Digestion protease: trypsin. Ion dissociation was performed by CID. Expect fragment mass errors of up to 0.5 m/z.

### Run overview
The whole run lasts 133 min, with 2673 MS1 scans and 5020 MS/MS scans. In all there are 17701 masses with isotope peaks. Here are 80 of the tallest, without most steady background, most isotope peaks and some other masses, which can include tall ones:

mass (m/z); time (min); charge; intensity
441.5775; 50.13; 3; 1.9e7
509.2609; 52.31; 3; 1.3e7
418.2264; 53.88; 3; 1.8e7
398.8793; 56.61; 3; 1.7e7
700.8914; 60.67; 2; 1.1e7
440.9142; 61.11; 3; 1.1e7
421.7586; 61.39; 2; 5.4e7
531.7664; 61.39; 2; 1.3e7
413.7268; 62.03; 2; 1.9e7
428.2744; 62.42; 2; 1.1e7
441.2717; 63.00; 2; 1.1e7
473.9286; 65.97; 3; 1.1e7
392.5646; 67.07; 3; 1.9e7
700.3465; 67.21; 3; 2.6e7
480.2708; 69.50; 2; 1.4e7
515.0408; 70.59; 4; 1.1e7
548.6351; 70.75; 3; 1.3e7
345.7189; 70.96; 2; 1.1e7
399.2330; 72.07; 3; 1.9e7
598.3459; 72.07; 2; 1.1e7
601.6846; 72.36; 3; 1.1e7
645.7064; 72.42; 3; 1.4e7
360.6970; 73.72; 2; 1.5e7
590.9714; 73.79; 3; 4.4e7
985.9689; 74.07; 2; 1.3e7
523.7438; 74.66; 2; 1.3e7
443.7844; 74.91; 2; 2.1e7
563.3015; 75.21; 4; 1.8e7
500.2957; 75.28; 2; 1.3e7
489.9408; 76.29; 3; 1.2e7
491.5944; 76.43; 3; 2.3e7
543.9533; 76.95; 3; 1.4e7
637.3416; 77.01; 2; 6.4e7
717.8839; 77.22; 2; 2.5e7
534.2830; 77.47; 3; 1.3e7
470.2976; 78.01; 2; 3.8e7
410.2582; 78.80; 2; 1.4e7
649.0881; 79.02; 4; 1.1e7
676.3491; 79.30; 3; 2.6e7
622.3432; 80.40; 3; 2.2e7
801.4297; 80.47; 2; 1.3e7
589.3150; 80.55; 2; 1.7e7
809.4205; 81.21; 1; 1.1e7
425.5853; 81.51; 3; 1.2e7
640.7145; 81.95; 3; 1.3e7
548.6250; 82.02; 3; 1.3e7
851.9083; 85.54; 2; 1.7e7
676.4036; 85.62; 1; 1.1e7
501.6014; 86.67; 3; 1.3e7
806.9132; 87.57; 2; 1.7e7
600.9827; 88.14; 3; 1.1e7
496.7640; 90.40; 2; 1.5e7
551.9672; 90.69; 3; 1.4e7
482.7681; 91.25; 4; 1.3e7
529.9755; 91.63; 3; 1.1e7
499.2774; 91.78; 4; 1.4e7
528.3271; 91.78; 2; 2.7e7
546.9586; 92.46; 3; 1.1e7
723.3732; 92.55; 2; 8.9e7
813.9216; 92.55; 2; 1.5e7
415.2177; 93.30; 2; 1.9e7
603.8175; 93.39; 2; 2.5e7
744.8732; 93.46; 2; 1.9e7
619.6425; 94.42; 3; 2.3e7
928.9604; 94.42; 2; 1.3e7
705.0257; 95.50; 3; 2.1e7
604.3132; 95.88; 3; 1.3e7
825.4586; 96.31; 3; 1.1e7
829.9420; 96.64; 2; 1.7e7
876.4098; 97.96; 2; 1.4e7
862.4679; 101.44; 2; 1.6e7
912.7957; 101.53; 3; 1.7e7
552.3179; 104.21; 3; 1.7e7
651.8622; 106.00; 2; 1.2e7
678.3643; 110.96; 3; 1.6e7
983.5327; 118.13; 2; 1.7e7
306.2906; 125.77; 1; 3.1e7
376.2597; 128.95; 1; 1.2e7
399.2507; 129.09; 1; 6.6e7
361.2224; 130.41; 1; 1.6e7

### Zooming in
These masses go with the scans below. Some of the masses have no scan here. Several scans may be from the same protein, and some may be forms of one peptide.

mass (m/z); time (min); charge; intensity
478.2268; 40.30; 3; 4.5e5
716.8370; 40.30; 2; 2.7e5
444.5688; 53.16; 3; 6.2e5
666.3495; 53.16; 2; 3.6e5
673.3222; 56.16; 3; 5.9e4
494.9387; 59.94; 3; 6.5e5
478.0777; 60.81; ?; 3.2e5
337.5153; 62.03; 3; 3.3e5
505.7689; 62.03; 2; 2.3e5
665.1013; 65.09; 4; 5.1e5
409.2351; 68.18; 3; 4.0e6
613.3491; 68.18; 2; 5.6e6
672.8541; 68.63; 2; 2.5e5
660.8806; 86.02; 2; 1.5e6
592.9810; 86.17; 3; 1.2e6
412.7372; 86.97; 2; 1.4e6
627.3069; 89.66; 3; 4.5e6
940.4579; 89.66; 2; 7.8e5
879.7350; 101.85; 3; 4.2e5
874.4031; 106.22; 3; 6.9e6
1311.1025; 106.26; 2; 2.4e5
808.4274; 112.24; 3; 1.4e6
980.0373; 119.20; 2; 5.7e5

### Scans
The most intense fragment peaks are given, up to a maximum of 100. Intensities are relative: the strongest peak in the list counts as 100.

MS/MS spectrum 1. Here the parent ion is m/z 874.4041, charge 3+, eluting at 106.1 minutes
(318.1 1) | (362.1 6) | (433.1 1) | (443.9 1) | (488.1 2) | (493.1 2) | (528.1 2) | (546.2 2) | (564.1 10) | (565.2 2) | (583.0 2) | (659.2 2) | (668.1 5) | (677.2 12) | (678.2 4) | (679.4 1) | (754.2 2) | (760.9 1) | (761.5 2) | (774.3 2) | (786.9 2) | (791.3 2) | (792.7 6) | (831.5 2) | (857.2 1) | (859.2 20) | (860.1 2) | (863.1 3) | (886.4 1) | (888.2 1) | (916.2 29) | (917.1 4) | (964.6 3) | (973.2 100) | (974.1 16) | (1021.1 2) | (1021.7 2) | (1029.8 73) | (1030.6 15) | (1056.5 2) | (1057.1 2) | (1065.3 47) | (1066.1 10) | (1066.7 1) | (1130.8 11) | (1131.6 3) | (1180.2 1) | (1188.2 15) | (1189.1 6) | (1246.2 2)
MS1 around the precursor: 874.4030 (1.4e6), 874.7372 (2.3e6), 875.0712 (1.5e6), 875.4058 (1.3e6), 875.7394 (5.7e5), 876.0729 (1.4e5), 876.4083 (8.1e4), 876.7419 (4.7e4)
Labelled peaks: y11++ (668.1), y14++ (859.2), y15++ (916.2), y16++ (973.2), y17++ (1029.8), y18++ (1065.3), y19++ (1130.8), y20++ (1188.2), y20+++ (792.7), b3 (362.1), b5 (564.1), b6 (677.2), b7 (791.3), b5-H2O (546.2), b5 isotope (565.2), b6 isotope (678.2)
Peptide call: DMDMAINNPVWGLYDAPWKNDR
Assignment confidence: 0.99

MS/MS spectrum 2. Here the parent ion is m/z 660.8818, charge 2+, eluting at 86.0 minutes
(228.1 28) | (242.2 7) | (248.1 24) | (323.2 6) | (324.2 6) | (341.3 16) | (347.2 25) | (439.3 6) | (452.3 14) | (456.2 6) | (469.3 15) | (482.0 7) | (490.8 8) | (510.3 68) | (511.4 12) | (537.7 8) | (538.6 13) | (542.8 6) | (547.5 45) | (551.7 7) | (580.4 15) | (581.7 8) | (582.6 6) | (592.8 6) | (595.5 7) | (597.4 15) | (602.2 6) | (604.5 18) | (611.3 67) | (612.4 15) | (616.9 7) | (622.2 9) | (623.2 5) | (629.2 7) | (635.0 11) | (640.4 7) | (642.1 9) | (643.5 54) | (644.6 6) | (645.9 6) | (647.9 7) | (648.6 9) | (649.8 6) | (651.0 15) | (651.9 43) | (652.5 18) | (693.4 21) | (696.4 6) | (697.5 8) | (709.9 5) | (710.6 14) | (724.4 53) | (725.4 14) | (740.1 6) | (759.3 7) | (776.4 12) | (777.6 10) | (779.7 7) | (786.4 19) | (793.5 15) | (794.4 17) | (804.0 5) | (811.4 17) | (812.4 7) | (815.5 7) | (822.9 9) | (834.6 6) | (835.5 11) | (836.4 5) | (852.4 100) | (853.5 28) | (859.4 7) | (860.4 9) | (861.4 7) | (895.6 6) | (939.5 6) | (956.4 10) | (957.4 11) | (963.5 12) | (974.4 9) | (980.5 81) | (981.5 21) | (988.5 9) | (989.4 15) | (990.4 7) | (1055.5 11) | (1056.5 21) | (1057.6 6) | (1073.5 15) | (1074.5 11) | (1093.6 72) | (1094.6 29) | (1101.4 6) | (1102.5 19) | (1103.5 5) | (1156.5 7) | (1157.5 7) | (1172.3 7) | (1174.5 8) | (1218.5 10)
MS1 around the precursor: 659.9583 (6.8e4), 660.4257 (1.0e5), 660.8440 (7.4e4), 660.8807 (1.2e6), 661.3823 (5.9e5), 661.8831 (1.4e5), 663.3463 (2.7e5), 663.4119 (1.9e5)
Labelled peaks: y2 (248.1), y3 (347.2), y4 (510.3), y5 (611.3), y6 (724.4), y7 (852.4), y8 (980.5), y8++ (490.8), y9 (1093.6), y9++ (547.5), y10++ (604.5), b2 (228.1), b3 (341.3), b4 (469.3), b5 (597.4), b7 (811.4), b8 (974.4), b9 (1073.5), b10 (1174.5), y7-NH3 (835.5), y8-NH3 (963.5), b3-H2O (323.2), b3-NH3 (324.2), b4-NH3 (452.3), b6-NH3 (693.4), b7-H2O (793.5), b7-NH3 (794.4), b8-H2O (956.4), b8-NH3 (957.4), b9-H2O (1055.5), b9-NH3 (1056.5), b10-NH3 (1157.5), prec-H2O++ (651.9), y4 isotope (511.4), y5 isotope (612.4), y6 isotope (725.4), b7 isotope (812.4), y7-NH3 isotope (836.4), y7 isotope (853.5), y8 isotope (981.5), b9-NH3 isotope (1057.6), b9 isotope (1074.5), y9 isotope (1094.6)
Peptide call: LNLQQLTYVTK
Assignment confidence: 0.99

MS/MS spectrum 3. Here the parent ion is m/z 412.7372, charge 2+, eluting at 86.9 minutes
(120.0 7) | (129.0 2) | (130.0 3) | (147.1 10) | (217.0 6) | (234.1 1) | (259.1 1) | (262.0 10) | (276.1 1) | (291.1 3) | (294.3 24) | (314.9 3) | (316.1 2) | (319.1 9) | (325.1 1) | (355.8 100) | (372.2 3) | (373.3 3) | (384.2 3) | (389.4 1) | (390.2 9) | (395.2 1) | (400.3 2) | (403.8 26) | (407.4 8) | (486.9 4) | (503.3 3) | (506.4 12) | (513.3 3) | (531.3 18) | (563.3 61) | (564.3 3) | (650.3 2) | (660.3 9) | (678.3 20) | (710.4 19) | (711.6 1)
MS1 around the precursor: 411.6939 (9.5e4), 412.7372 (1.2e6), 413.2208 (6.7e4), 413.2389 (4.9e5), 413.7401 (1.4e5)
Labelled peaks: y1 (147.1), y2 (294.3), y3 (407.4), y4 (506.4), y5 (563.3), y6 (710.4), y6++ (355.8), y7++ (384.2), b3 (262.0), b4 (319.1), b6 (531.3), b7 (678.3), y1-H2O (129.0), y1-NH3 (130.0), b6-H2O (513.3), b7-H2O (660.3), a3 (234.1), a4 (291.1), a6 (503.3), y3-NH3 or a5 (390.2), prec-H2O++ (403.8), imm. F (120.0), y5 isotope (564.3), y6 isotope (711.6)
Peptide call: GGFGVLFK
Assignment confidence: 0.99

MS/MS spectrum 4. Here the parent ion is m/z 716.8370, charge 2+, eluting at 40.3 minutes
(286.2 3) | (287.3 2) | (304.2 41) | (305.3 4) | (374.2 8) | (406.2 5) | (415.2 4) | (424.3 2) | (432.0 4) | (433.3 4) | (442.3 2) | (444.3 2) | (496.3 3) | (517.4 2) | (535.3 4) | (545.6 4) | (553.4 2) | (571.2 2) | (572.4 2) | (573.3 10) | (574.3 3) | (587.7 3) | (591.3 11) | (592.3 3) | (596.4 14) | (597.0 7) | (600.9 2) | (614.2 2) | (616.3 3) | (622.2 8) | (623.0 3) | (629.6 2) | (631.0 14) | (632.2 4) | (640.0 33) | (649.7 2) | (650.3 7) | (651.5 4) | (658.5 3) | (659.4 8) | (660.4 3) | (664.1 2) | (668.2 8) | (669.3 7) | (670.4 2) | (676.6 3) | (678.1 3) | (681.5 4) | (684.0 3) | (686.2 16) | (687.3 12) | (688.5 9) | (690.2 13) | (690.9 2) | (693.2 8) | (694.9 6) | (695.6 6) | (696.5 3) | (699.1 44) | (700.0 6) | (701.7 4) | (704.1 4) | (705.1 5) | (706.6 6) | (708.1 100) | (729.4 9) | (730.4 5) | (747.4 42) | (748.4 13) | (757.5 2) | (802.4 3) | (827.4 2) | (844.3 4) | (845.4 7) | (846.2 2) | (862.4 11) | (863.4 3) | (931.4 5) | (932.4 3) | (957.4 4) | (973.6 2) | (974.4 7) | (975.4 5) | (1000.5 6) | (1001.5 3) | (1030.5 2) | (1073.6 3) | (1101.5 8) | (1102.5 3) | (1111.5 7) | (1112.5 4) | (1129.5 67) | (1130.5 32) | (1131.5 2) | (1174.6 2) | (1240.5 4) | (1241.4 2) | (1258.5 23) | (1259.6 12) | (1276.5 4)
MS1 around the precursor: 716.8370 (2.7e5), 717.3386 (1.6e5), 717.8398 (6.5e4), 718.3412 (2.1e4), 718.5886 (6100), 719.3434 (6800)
Labelled peaks: y2 (304.2), y3 (433.3), y6 (747.4), y7 (862.4), y10++ (596.4), y11++ (640.0), b5 (442.3), b7 (686.2), b8 (757.5), b10 (1000.5), b11 (1129.5), b12 (1258.5), y3-H2O (415.2), y8-NH3 (974.4), y10-NH3 (1174.6), y11-H2O++ (631.0), b7-H2O (668.2), b11-H2O (1111.5), b12-H2O (1240.5), a11 (1101.5), y6-H2O or a8 (729.4), prec-H2O++ (708.1), y6 isotope (748.4), y7 isotope (863.4), y8-NH3 isotope (975.4), b10 isotope (1001.5), b11 isotope (1130.5), b12 isotope (1259.6)
Peptide call: GPSTVEDASREER
Assignment confidence: 0.99

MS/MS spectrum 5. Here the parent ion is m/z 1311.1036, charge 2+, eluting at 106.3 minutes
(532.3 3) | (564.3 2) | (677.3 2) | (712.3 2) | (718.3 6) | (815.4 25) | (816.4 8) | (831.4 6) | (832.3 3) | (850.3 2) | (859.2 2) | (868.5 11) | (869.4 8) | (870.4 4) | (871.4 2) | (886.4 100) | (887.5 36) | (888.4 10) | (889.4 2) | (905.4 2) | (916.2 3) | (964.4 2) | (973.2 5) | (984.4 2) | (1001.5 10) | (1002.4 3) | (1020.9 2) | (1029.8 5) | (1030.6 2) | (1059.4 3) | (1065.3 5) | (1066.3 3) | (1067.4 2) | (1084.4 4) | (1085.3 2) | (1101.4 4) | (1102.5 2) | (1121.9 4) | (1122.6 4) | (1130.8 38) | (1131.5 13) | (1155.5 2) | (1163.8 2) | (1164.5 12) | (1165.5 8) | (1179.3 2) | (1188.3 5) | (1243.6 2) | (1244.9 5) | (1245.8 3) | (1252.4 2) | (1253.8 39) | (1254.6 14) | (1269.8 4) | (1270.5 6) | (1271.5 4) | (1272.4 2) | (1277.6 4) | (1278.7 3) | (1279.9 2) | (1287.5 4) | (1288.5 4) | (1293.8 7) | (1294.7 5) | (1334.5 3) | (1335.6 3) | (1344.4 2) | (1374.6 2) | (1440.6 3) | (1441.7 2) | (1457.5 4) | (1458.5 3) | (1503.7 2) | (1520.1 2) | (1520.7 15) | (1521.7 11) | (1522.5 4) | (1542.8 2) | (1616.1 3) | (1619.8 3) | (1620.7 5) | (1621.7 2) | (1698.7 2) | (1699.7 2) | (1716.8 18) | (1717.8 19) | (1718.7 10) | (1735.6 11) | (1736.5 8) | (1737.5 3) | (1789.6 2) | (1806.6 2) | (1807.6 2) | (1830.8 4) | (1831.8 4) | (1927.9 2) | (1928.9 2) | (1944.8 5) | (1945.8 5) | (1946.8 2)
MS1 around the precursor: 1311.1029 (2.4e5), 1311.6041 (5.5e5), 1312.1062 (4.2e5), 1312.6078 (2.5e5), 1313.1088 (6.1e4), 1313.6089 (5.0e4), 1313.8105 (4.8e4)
Labelled peaks: y4 (532.3), y5 (718.3), y6 (815.4), y7 (886.4), y8 (1001.5), y9 (1164.5), y10 (1277.6), y11 (1334.5), y12 (1520.7), y13 (1619.8), y14 (1716.8), y15 (1830.8), y16 (1944.8), y19++ (1130.8), y21++ (1253.8), b6 (677.3), b9 (1002.4), b10 (1101.4), b11 (1287.5), b12 (1344.4), b13 (1457.5), b14 (1620.7), b15 (1735.6), b16 (1806.6), y7-H2O (868.5), y14-NH3 (1699.7), b10-NH3 (1084.4), b11-NH3 (1270.5), b13-NH3 (1440.6), y6 isotope (816.4), y7 isotope (887.5), b10-NH3 isotope (1085.3), b10 isotope (1102.5), y9 isotope (1165.5), b11-NH3 isotope (1271.5), y10 isotope (1278.7), b11 isotope (1288.5), y11 isotope (1335.6), b13-NH3 isotope (1441.7), b13 isotope (1458.5), y12 isotope (1521.7), b14 isotope (1621.7), y14 isotope (1717.8), b15 isotope (1736.5), b16 isotope (1807.6), y15 isotope (1831.8), y16 isotope (1945.8)
Peptide call: DMDMAINNPVWGLYDAPWKNDR
Assignment confidence: 0.99

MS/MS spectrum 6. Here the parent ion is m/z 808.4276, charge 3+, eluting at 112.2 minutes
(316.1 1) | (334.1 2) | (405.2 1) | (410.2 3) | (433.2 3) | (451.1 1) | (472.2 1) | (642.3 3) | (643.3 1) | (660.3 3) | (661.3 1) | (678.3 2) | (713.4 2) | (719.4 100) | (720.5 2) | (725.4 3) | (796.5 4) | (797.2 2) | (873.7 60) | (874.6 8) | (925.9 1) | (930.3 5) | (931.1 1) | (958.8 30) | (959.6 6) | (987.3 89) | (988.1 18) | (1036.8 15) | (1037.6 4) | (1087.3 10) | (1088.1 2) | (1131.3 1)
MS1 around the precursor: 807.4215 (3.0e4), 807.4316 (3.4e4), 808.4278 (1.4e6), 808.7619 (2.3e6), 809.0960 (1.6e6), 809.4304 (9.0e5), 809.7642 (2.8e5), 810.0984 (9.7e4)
Labelled peaks: y15++ (873.7), y16++ (930.3), y17++ (958.8), y18++ (987.3), y19++ (1036.8), y20++ (1087.3), y20+++ (725.4), y20-H2O+++ (719.4), b3-H2O (334.1), b4-H2O (433.2)
Peptide call: YSTVGGIPLTDLVTMGWVTKER
Assignment confidence: 0.90

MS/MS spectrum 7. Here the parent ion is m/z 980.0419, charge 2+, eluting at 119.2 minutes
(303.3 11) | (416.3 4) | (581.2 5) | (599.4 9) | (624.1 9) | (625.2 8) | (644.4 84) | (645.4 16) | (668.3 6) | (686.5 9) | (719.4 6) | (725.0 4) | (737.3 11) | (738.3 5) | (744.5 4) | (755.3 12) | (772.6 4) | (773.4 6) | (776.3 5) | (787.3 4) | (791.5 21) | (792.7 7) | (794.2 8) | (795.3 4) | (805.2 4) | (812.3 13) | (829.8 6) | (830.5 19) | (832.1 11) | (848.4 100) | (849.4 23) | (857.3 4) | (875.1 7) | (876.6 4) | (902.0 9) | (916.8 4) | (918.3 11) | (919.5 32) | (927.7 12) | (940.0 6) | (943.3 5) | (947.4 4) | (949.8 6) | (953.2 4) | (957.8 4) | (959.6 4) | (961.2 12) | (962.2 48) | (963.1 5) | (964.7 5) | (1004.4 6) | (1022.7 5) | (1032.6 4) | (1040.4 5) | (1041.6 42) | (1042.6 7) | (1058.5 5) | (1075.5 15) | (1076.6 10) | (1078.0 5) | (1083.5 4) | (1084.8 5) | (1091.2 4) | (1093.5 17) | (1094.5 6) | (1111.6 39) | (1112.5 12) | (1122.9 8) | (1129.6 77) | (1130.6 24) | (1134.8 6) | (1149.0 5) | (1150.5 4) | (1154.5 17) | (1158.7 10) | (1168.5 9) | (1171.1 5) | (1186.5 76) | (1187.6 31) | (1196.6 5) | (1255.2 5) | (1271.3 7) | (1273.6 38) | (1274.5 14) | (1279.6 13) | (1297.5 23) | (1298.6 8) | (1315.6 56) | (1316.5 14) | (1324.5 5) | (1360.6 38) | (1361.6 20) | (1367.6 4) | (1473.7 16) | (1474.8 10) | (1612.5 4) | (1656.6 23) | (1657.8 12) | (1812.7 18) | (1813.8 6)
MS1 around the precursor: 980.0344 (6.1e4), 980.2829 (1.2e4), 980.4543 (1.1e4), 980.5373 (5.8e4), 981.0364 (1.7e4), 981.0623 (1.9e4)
Labelled peaks: y3 (303.3), y4 (416.3), y6 (644.4), y7 (791.5), y8 (848.4), y9 (919.5), y10 (1032.6), y11 (1129.6), y12 (1186.5), y13 (1273.6), y14 (1360.6), y15 (1473.7), y15++ (737.3), b6 (599.4), b7 (686.5), b11 (1040.4), b12 (1111.6), b13 (1168.5), b14 (1315.6), b19 (1812.7), b6-H2O (581.2), b7-H2O (668.3), b8-H2O (755.3), b9-H2O (812.3), b12-H2O (1093.5), b13-H2O (1150.5), b14-H2O (1297.5), a12 (1083.5), b9 or y17++ (830.5), y6 isotope (645.4), y7 isotope (792.7), y8 isotope (849.4), b12-H2O isotope (1094.5), y11 isotope (1130.6), y12 isotope (1187.6), y13 isotope (1274.5), b14-H2O isotope (1298.6), b14 isotope (1316.5), y14 isotope (1361.6), y15 isotope (1474.8), b19 isotope (1813.8)
Peptide call: GIESVLSSGPLAGFPMLGVK
Assignment confidence: 0.90

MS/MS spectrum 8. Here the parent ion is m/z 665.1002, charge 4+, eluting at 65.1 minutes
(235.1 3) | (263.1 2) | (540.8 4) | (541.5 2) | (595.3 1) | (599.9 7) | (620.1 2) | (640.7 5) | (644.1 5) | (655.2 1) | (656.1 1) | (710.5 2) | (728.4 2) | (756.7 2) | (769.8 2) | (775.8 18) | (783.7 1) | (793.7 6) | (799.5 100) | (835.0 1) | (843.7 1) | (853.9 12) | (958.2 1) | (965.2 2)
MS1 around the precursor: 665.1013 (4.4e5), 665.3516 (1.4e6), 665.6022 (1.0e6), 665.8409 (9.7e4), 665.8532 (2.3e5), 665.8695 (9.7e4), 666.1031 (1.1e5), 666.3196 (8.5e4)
Labelled peaks: y12++ (620.1), y21+++ (756.7), y22+++ (775.8), y24+++ (853.9), b2 (263.1), a2 (235.1), y23+++ or b15-H2O++ (799.5)
Peptide call: VYAGSNHPHEAQQPVALDVAALNKK
Assignment confidence: 0.90

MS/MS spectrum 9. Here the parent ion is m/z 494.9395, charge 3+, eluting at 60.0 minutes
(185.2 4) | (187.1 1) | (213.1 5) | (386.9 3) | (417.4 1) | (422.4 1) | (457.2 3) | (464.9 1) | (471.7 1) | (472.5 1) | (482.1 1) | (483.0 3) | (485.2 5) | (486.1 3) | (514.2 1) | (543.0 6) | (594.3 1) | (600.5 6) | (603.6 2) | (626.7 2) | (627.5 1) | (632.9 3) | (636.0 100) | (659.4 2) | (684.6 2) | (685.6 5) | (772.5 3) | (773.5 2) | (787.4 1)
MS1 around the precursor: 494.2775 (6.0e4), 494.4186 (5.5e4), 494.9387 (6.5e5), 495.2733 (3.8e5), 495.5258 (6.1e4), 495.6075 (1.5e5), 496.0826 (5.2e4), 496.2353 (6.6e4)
Labelled peaks: y10++ (543.0), y11++ (600.5), y12++ (636.0), y13++ (685.6), b2 (213.1), a2 (185.2)
Peptide call: IVADGVNALRSPDR
Assignment confidence: 0.99

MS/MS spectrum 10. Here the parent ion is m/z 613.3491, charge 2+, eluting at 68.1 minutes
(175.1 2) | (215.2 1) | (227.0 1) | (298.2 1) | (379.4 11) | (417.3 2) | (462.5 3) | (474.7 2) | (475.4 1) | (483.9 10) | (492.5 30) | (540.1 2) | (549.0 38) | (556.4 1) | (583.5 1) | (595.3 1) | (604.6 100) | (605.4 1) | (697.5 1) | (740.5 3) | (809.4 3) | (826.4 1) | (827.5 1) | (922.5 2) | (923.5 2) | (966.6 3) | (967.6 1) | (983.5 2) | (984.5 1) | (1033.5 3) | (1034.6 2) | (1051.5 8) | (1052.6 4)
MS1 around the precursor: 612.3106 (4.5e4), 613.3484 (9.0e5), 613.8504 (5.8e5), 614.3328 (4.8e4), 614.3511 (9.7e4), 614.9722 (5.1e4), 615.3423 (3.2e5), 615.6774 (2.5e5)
Labelled peaks: y1 (175.1), y6++ (379.4), y8 (983.5), y8++ (492.5), y9++ (549.0), b7 (809.4), b8 (922.5), b9 (1051.5), y6-NH3 (740.5), y8-NH3 (966.6), b9-H2O (1033.5), prec-H2O++ (604.6), y8-NH3 isotope (967.6), y8 isotope (984.5), b9 isotope (1052.6)
Peptide call: EIPEAIRLER
Assignment confidence: 0.99

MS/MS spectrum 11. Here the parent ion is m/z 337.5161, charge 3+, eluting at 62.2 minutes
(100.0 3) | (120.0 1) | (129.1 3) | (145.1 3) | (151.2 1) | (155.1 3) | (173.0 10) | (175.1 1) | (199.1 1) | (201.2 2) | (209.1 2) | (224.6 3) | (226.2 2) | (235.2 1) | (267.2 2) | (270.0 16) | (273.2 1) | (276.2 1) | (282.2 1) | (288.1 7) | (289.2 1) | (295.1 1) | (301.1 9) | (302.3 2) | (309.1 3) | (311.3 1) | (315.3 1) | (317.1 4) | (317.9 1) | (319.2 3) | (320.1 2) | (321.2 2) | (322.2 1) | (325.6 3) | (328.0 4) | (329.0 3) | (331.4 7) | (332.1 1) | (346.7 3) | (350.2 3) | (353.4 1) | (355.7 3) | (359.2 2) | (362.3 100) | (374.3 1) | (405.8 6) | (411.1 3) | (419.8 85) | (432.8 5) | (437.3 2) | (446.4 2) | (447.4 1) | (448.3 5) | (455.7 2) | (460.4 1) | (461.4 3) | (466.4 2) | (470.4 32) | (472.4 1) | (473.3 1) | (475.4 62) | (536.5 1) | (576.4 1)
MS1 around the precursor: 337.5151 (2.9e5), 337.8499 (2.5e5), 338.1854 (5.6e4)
Labelled peaks: y3 (301.1), y4 (448.3), y4++ (224.6), y6++ (362.3), y7++ (419.8), y8++ (470.4), b2 (173.0), b3 (288.1), b6++ (355.7), b8++ (432.8), y1-H2O (129.1), b2-H2O (155.1), b3-H2O (270.0), a2 (145.1)
Peptide call: ATDFKFPGK
Assignment confidence: 0.99

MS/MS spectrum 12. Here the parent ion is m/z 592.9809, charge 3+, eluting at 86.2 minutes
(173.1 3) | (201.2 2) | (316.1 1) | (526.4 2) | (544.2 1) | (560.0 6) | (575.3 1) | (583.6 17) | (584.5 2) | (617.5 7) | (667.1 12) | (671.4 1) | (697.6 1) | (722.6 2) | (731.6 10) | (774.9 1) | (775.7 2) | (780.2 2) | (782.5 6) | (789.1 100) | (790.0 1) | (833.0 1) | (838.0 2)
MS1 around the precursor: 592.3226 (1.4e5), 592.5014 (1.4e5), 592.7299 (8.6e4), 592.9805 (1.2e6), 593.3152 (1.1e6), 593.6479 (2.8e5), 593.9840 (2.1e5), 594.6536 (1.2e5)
Labelled peaks: y9++ (560.0), y10++ (617.5), y11++ (667.1), y12++ (731.6), y13++ (789.1), b2 (201.2), y13-H2O++ (780.2), a2 (173.1)
Peptide call: SLDEVDPELLKVYEK
Assignment confidence: 0.90

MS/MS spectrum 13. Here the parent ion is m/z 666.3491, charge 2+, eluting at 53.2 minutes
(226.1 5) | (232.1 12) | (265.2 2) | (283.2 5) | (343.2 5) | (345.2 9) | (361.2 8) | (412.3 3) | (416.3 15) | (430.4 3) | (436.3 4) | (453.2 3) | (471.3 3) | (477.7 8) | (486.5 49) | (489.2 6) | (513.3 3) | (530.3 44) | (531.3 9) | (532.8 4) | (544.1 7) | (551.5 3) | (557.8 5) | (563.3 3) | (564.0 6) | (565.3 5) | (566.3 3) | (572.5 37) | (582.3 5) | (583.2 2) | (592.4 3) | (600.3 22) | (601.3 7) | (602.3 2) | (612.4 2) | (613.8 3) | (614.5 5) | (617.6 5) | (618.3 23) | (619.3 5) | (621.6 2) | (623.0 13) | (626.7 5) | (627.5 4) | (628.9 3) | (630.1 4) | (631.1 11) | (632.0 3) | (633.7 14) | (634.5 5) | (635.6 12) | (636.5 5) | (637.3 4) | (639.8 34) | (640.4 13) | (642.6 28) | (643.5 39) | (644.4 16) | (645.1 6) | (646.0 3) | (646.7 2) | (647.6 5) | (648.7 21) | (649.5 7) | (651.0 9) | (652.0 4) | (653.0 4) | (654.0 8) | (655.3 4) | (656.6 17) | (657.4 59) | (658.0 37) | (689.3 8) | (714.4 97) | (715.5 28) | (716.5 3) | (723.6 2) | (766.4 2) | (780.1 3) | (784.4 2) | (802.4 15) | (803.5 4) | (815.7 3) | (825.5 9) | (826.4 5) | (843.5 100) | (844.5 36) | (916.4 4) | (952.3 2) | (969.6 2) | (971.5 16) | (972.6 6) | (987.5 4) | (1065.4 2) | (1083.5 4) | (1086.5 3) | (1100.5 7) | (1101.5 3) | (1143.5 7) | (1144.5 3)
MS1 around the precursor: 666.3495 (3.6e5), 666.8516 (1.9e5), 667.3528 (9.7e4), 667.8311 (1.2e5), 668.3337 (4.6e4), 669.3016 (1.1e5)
Labelled peaks: y2 (232.1), y3 (345.2), y4 (416.3), y5 (530.3), y6 (643.5), y7 (714.4), y8 (843.5), y9 (971.5), y9++ (486.5), y10 (1086.5), y11 (1143.5), y11++ (572.5), y12++ (623.0), b4 (361.2), b5 (489.2), b6 (618.3), b7 (689.3), b8 (802.4), b9 (916.4), b10 (987.5), b11 (1100.5), y5-NH3 (513.3), y8-H2O (825.5), b4-H2O (343.2), b5-H2O (471.3), b6-H2O (600.3), b8-H2O (784.4), b11-NH3 (1083.5), prec-H2O++ (657.4), y5 isotope (531.3), b6 isotope (619.3), y6 isotope (644.4), y7 isotope (715.5), b8 isotope (803.5), y8 isotope (844.5), y9 isotope (972.6), b11 isotope (1101.5), y11 isotope (1144.5)
Peptide call: STGDKEALNAIGR
Assignment confidence: 0.99

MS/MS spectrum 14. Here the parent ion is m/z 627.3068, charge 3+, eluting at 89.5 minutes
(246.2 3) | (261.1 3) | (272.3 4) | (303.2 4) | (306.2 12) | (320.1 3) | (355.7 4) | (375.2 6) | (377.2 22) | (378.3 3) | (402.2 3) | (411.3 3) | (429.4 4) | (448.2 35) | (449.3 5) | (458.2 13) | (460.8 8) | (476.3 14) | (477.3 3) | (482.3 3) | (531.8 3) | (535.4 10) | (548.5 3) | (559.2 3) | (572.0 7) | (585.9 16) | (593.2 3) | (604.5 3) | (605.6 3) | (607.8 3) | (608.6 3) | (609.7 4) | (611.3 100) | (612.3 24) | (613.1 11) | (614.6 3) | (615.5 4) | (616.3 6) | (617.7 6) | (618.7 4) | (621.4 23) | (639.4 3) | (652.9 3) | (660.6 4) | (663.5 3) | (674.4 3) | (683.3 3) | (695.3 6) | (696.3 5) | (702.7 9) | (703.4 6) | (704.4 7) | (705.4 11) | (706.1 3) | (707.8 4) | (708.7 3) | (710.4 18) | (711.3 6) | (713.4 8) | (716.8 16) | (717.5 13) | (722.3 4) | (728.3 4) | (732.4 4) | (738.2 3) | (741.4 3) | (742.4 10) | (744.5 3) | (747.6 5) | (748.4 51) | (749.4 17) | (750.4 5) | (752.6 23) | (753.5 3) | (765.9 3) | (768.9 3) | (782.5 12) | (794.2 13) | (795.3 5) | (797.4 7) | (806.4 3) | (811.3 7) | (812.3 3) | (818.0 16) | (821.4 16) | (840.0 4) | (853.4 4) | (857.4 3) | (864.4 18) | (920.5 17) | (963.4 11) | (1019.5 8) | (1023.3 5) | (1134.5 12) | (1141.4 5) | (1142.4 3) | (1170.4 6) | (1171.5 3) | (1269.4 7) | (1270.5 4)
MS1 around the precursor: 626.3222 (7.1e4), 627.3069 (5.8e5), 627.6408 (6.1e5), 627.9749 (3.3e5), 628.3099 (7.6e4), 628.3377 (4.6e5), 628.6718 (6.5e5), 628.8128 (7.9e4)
Labelled peaks: y2 (246.2), y3 (377.2), y4 (448.2), y5 (611.3), y5++ (306.2), y6 (710.4), y7 (857.4), y9++ (535.4), y12++ (702.7), b4 (476.3), b5 (639.4), b10++ (585.9), b12++ (716.8), b13++ (752.6), b14++ (818.0), b15++ (853.4), b4-H2O (458.2), y3 isotope (378.3), y4 isotope (449.3), b4 isotope (477.3), y5 isotope (612.3), y6 isotope (711.3)
Peptide call: KYAIYGDPDFVYAMAR
Assignment confidence: 0.99

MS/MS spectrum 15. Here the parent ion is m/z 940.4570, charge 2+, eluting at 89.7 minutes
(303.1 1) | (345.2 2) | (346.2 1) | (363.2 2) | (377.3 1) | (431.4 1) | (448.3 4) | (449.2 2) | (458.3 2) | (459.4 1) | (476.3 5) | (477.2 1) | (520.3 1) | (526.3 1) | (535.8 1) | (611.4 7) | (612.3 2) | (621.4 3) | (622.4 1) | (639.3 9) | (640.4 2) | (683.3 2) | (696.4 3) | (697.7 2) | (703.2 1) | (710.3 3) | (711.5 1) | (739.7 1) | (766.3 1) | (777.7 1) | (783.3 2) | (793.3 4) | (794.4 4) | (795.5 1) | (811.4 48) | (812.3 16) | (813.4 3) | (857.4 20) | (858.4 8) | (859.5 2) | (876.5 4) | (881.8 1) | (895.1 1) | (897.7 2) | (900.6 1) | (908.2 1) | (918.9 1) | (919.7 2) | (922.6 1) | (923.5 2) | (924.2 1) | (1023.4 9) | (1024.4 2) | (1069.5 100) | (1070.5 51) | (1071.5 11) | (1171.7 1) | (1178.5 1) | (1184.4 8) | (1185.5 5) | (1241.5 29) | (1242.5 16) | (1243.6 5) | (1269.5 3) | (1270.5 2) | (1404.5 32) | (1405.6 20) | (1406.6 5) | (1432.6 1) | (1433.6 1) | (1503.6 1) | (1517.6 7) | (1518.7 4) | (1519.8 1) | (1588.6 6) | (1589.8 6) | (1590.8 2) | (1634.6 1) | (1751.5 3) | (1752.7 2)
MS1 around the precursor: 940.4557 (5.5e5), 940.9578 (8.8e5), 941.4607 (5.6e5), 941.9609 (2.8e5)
The same neutral mass as scan 14, at another charge and at about the same time. Recurring here: that scan's b4, b5, y6 and y7.
Labelled peaks: y6 (710.3), y7 (857.4), y9 (1069.5), y10 (1184.4), y11 (1241.5), y12 (1404.5), y13 (1517.6), y14 (1588.6), y15++ (876.5), b4 (476.3), b5 (639.3), b6 (696.4), b7 (811.4), b9 (1023.4), b11 (1269.5), b12 (1432.6), b3-H2O (345.2), b7-H2O (793.3), b4 isotope (477.2), b5 isotope (640.4), y6 isotope (711.5), b7 isotope (812.3), y7 isotope (858.4), b9 isotope (1024.4), y9 isotope (1070.5), y10 isotope (1185.5), y11 isotope (1242.5), b11 isotope (1270.5), y12 isotope (1405.6), b12 isotope (1433.6), y13 isotope (1518.7), y14 isotope (1589.8)
Peptide call: KYAIYGDPDFVYAMAR
Assignment confidence: 0.99

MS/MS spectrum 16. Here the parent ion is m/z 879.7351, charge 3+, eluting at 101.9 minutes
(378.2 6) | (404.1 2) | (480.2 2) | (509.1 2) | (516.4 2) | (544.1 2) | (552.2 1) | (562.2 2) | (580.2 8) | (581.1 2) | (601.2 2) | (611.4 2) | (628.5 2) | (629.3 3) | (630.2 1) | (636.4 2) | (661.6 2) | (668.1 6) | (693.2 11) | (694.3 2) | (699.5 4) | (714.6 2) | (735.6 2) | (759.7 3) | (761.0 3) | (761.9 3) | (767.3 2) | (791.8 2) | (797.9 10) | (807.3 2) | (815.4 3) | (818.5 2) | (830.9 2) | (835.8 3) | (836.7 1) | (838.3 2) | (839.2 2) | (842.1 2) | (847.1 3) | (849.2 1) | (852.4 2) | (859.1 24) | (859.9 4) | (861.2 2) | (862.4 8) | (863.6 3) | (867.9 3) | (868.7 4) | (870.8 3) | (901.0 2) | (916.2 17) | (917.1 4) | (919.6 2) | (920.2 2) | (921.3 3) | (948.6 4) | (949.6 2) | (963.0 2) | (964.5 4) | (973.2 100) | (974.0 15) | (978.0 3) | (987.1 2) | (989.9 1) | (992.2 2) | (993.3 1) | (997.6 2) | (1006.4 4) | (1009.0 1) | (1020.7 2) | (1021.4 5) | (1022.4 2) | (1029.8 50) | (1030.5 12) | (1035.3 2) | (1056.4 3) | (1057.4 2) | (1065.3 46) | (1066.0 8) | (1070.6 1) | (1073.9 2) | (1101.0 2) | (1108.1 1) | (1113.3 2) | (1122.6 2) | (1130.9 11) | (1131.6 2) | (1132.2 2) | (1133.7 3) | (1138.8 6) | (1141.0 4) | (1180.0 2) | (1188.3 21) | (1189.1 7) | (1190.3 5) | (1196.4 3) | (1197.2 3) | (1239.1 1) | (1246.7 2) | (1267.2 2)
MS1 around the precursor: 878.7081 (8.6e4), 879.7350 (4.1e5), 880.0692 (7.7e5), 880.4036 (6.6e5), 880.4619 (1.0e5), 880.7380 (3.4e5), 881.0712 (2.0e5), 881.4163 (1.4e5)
Relative to scan 5, the neutral mass is about 15.99 Da heavier. Recurring here: scan 5's y6 and y19++. Moved by the same mass: scan 5's b6 to 693.2.
Labelled peaks: y6 (815.4), y11++ (668.1), y12++ (761.0), y14++ (859.1), y15++ (916.2), y16++ (973.2), y17++ (1029.8), y18++ (1065.3), y19++ (1130.9), y20++ (1188.3), b3 (378.2), b4 (509.1), b5 (580.2), b6 (693.2), b8 (921.3), b5-H2O (562.2), b5 isotope (581.1), b6 isotope (694.3)
Peptide call: DM(ox)DMAINNPVWGLYDAPWKNDR
Assignment confidence: 0.90
Other candidates: DMDM(ox)AINNPVWGLYDAPWKNDR [0.05]

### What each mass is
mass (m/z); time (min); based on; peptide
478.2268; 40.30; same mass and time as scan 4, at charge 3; GPSTVEDASREER
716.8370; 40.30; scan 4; GPSTVEDASREER
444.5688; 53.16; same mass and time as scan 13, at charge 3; STGDKEALNAIGR
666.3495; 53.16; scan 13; STGDKEALNAIGR
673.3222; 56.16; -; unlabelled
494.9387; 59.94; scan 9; IVADGVNALRSPDR
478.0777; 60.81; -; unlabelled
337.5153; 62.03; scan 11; ATDFKFPGK
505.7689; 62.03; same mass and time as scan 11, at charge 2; ATDFKFPGK
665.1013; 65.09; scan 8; VYAGSNHPHEAQQPVALDVAALNKK
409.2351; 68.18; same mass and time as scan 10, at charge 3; EIPEAIRLER
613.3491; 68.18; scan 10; EIPEAIRLER
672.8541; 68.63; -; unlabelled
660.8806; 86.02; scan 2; LNLQQLTYVTK
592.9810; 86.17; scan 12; SLDEVDPELLKVYEK
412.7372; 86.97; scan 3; GGFGVLFK
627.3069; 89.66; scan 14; KYAIYGDPDFVYAMAR
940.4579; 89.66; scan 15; KYAIYGDPDFVYAMAR
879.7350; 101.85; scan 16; DM(ox)DMAINNPVWGLYDAPWKNDR (site uncertain)
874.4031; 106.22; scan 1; DMDMAINNPVWGLYDAPWKNDR
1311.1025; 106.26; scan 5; DMDMAINNPVWGLYDAPWKNDR
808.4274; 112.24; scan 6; YSTVGGIPLTDLVTMGWVTKER
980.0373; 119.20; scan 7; GIESVLSSGPLAGFPMLGVK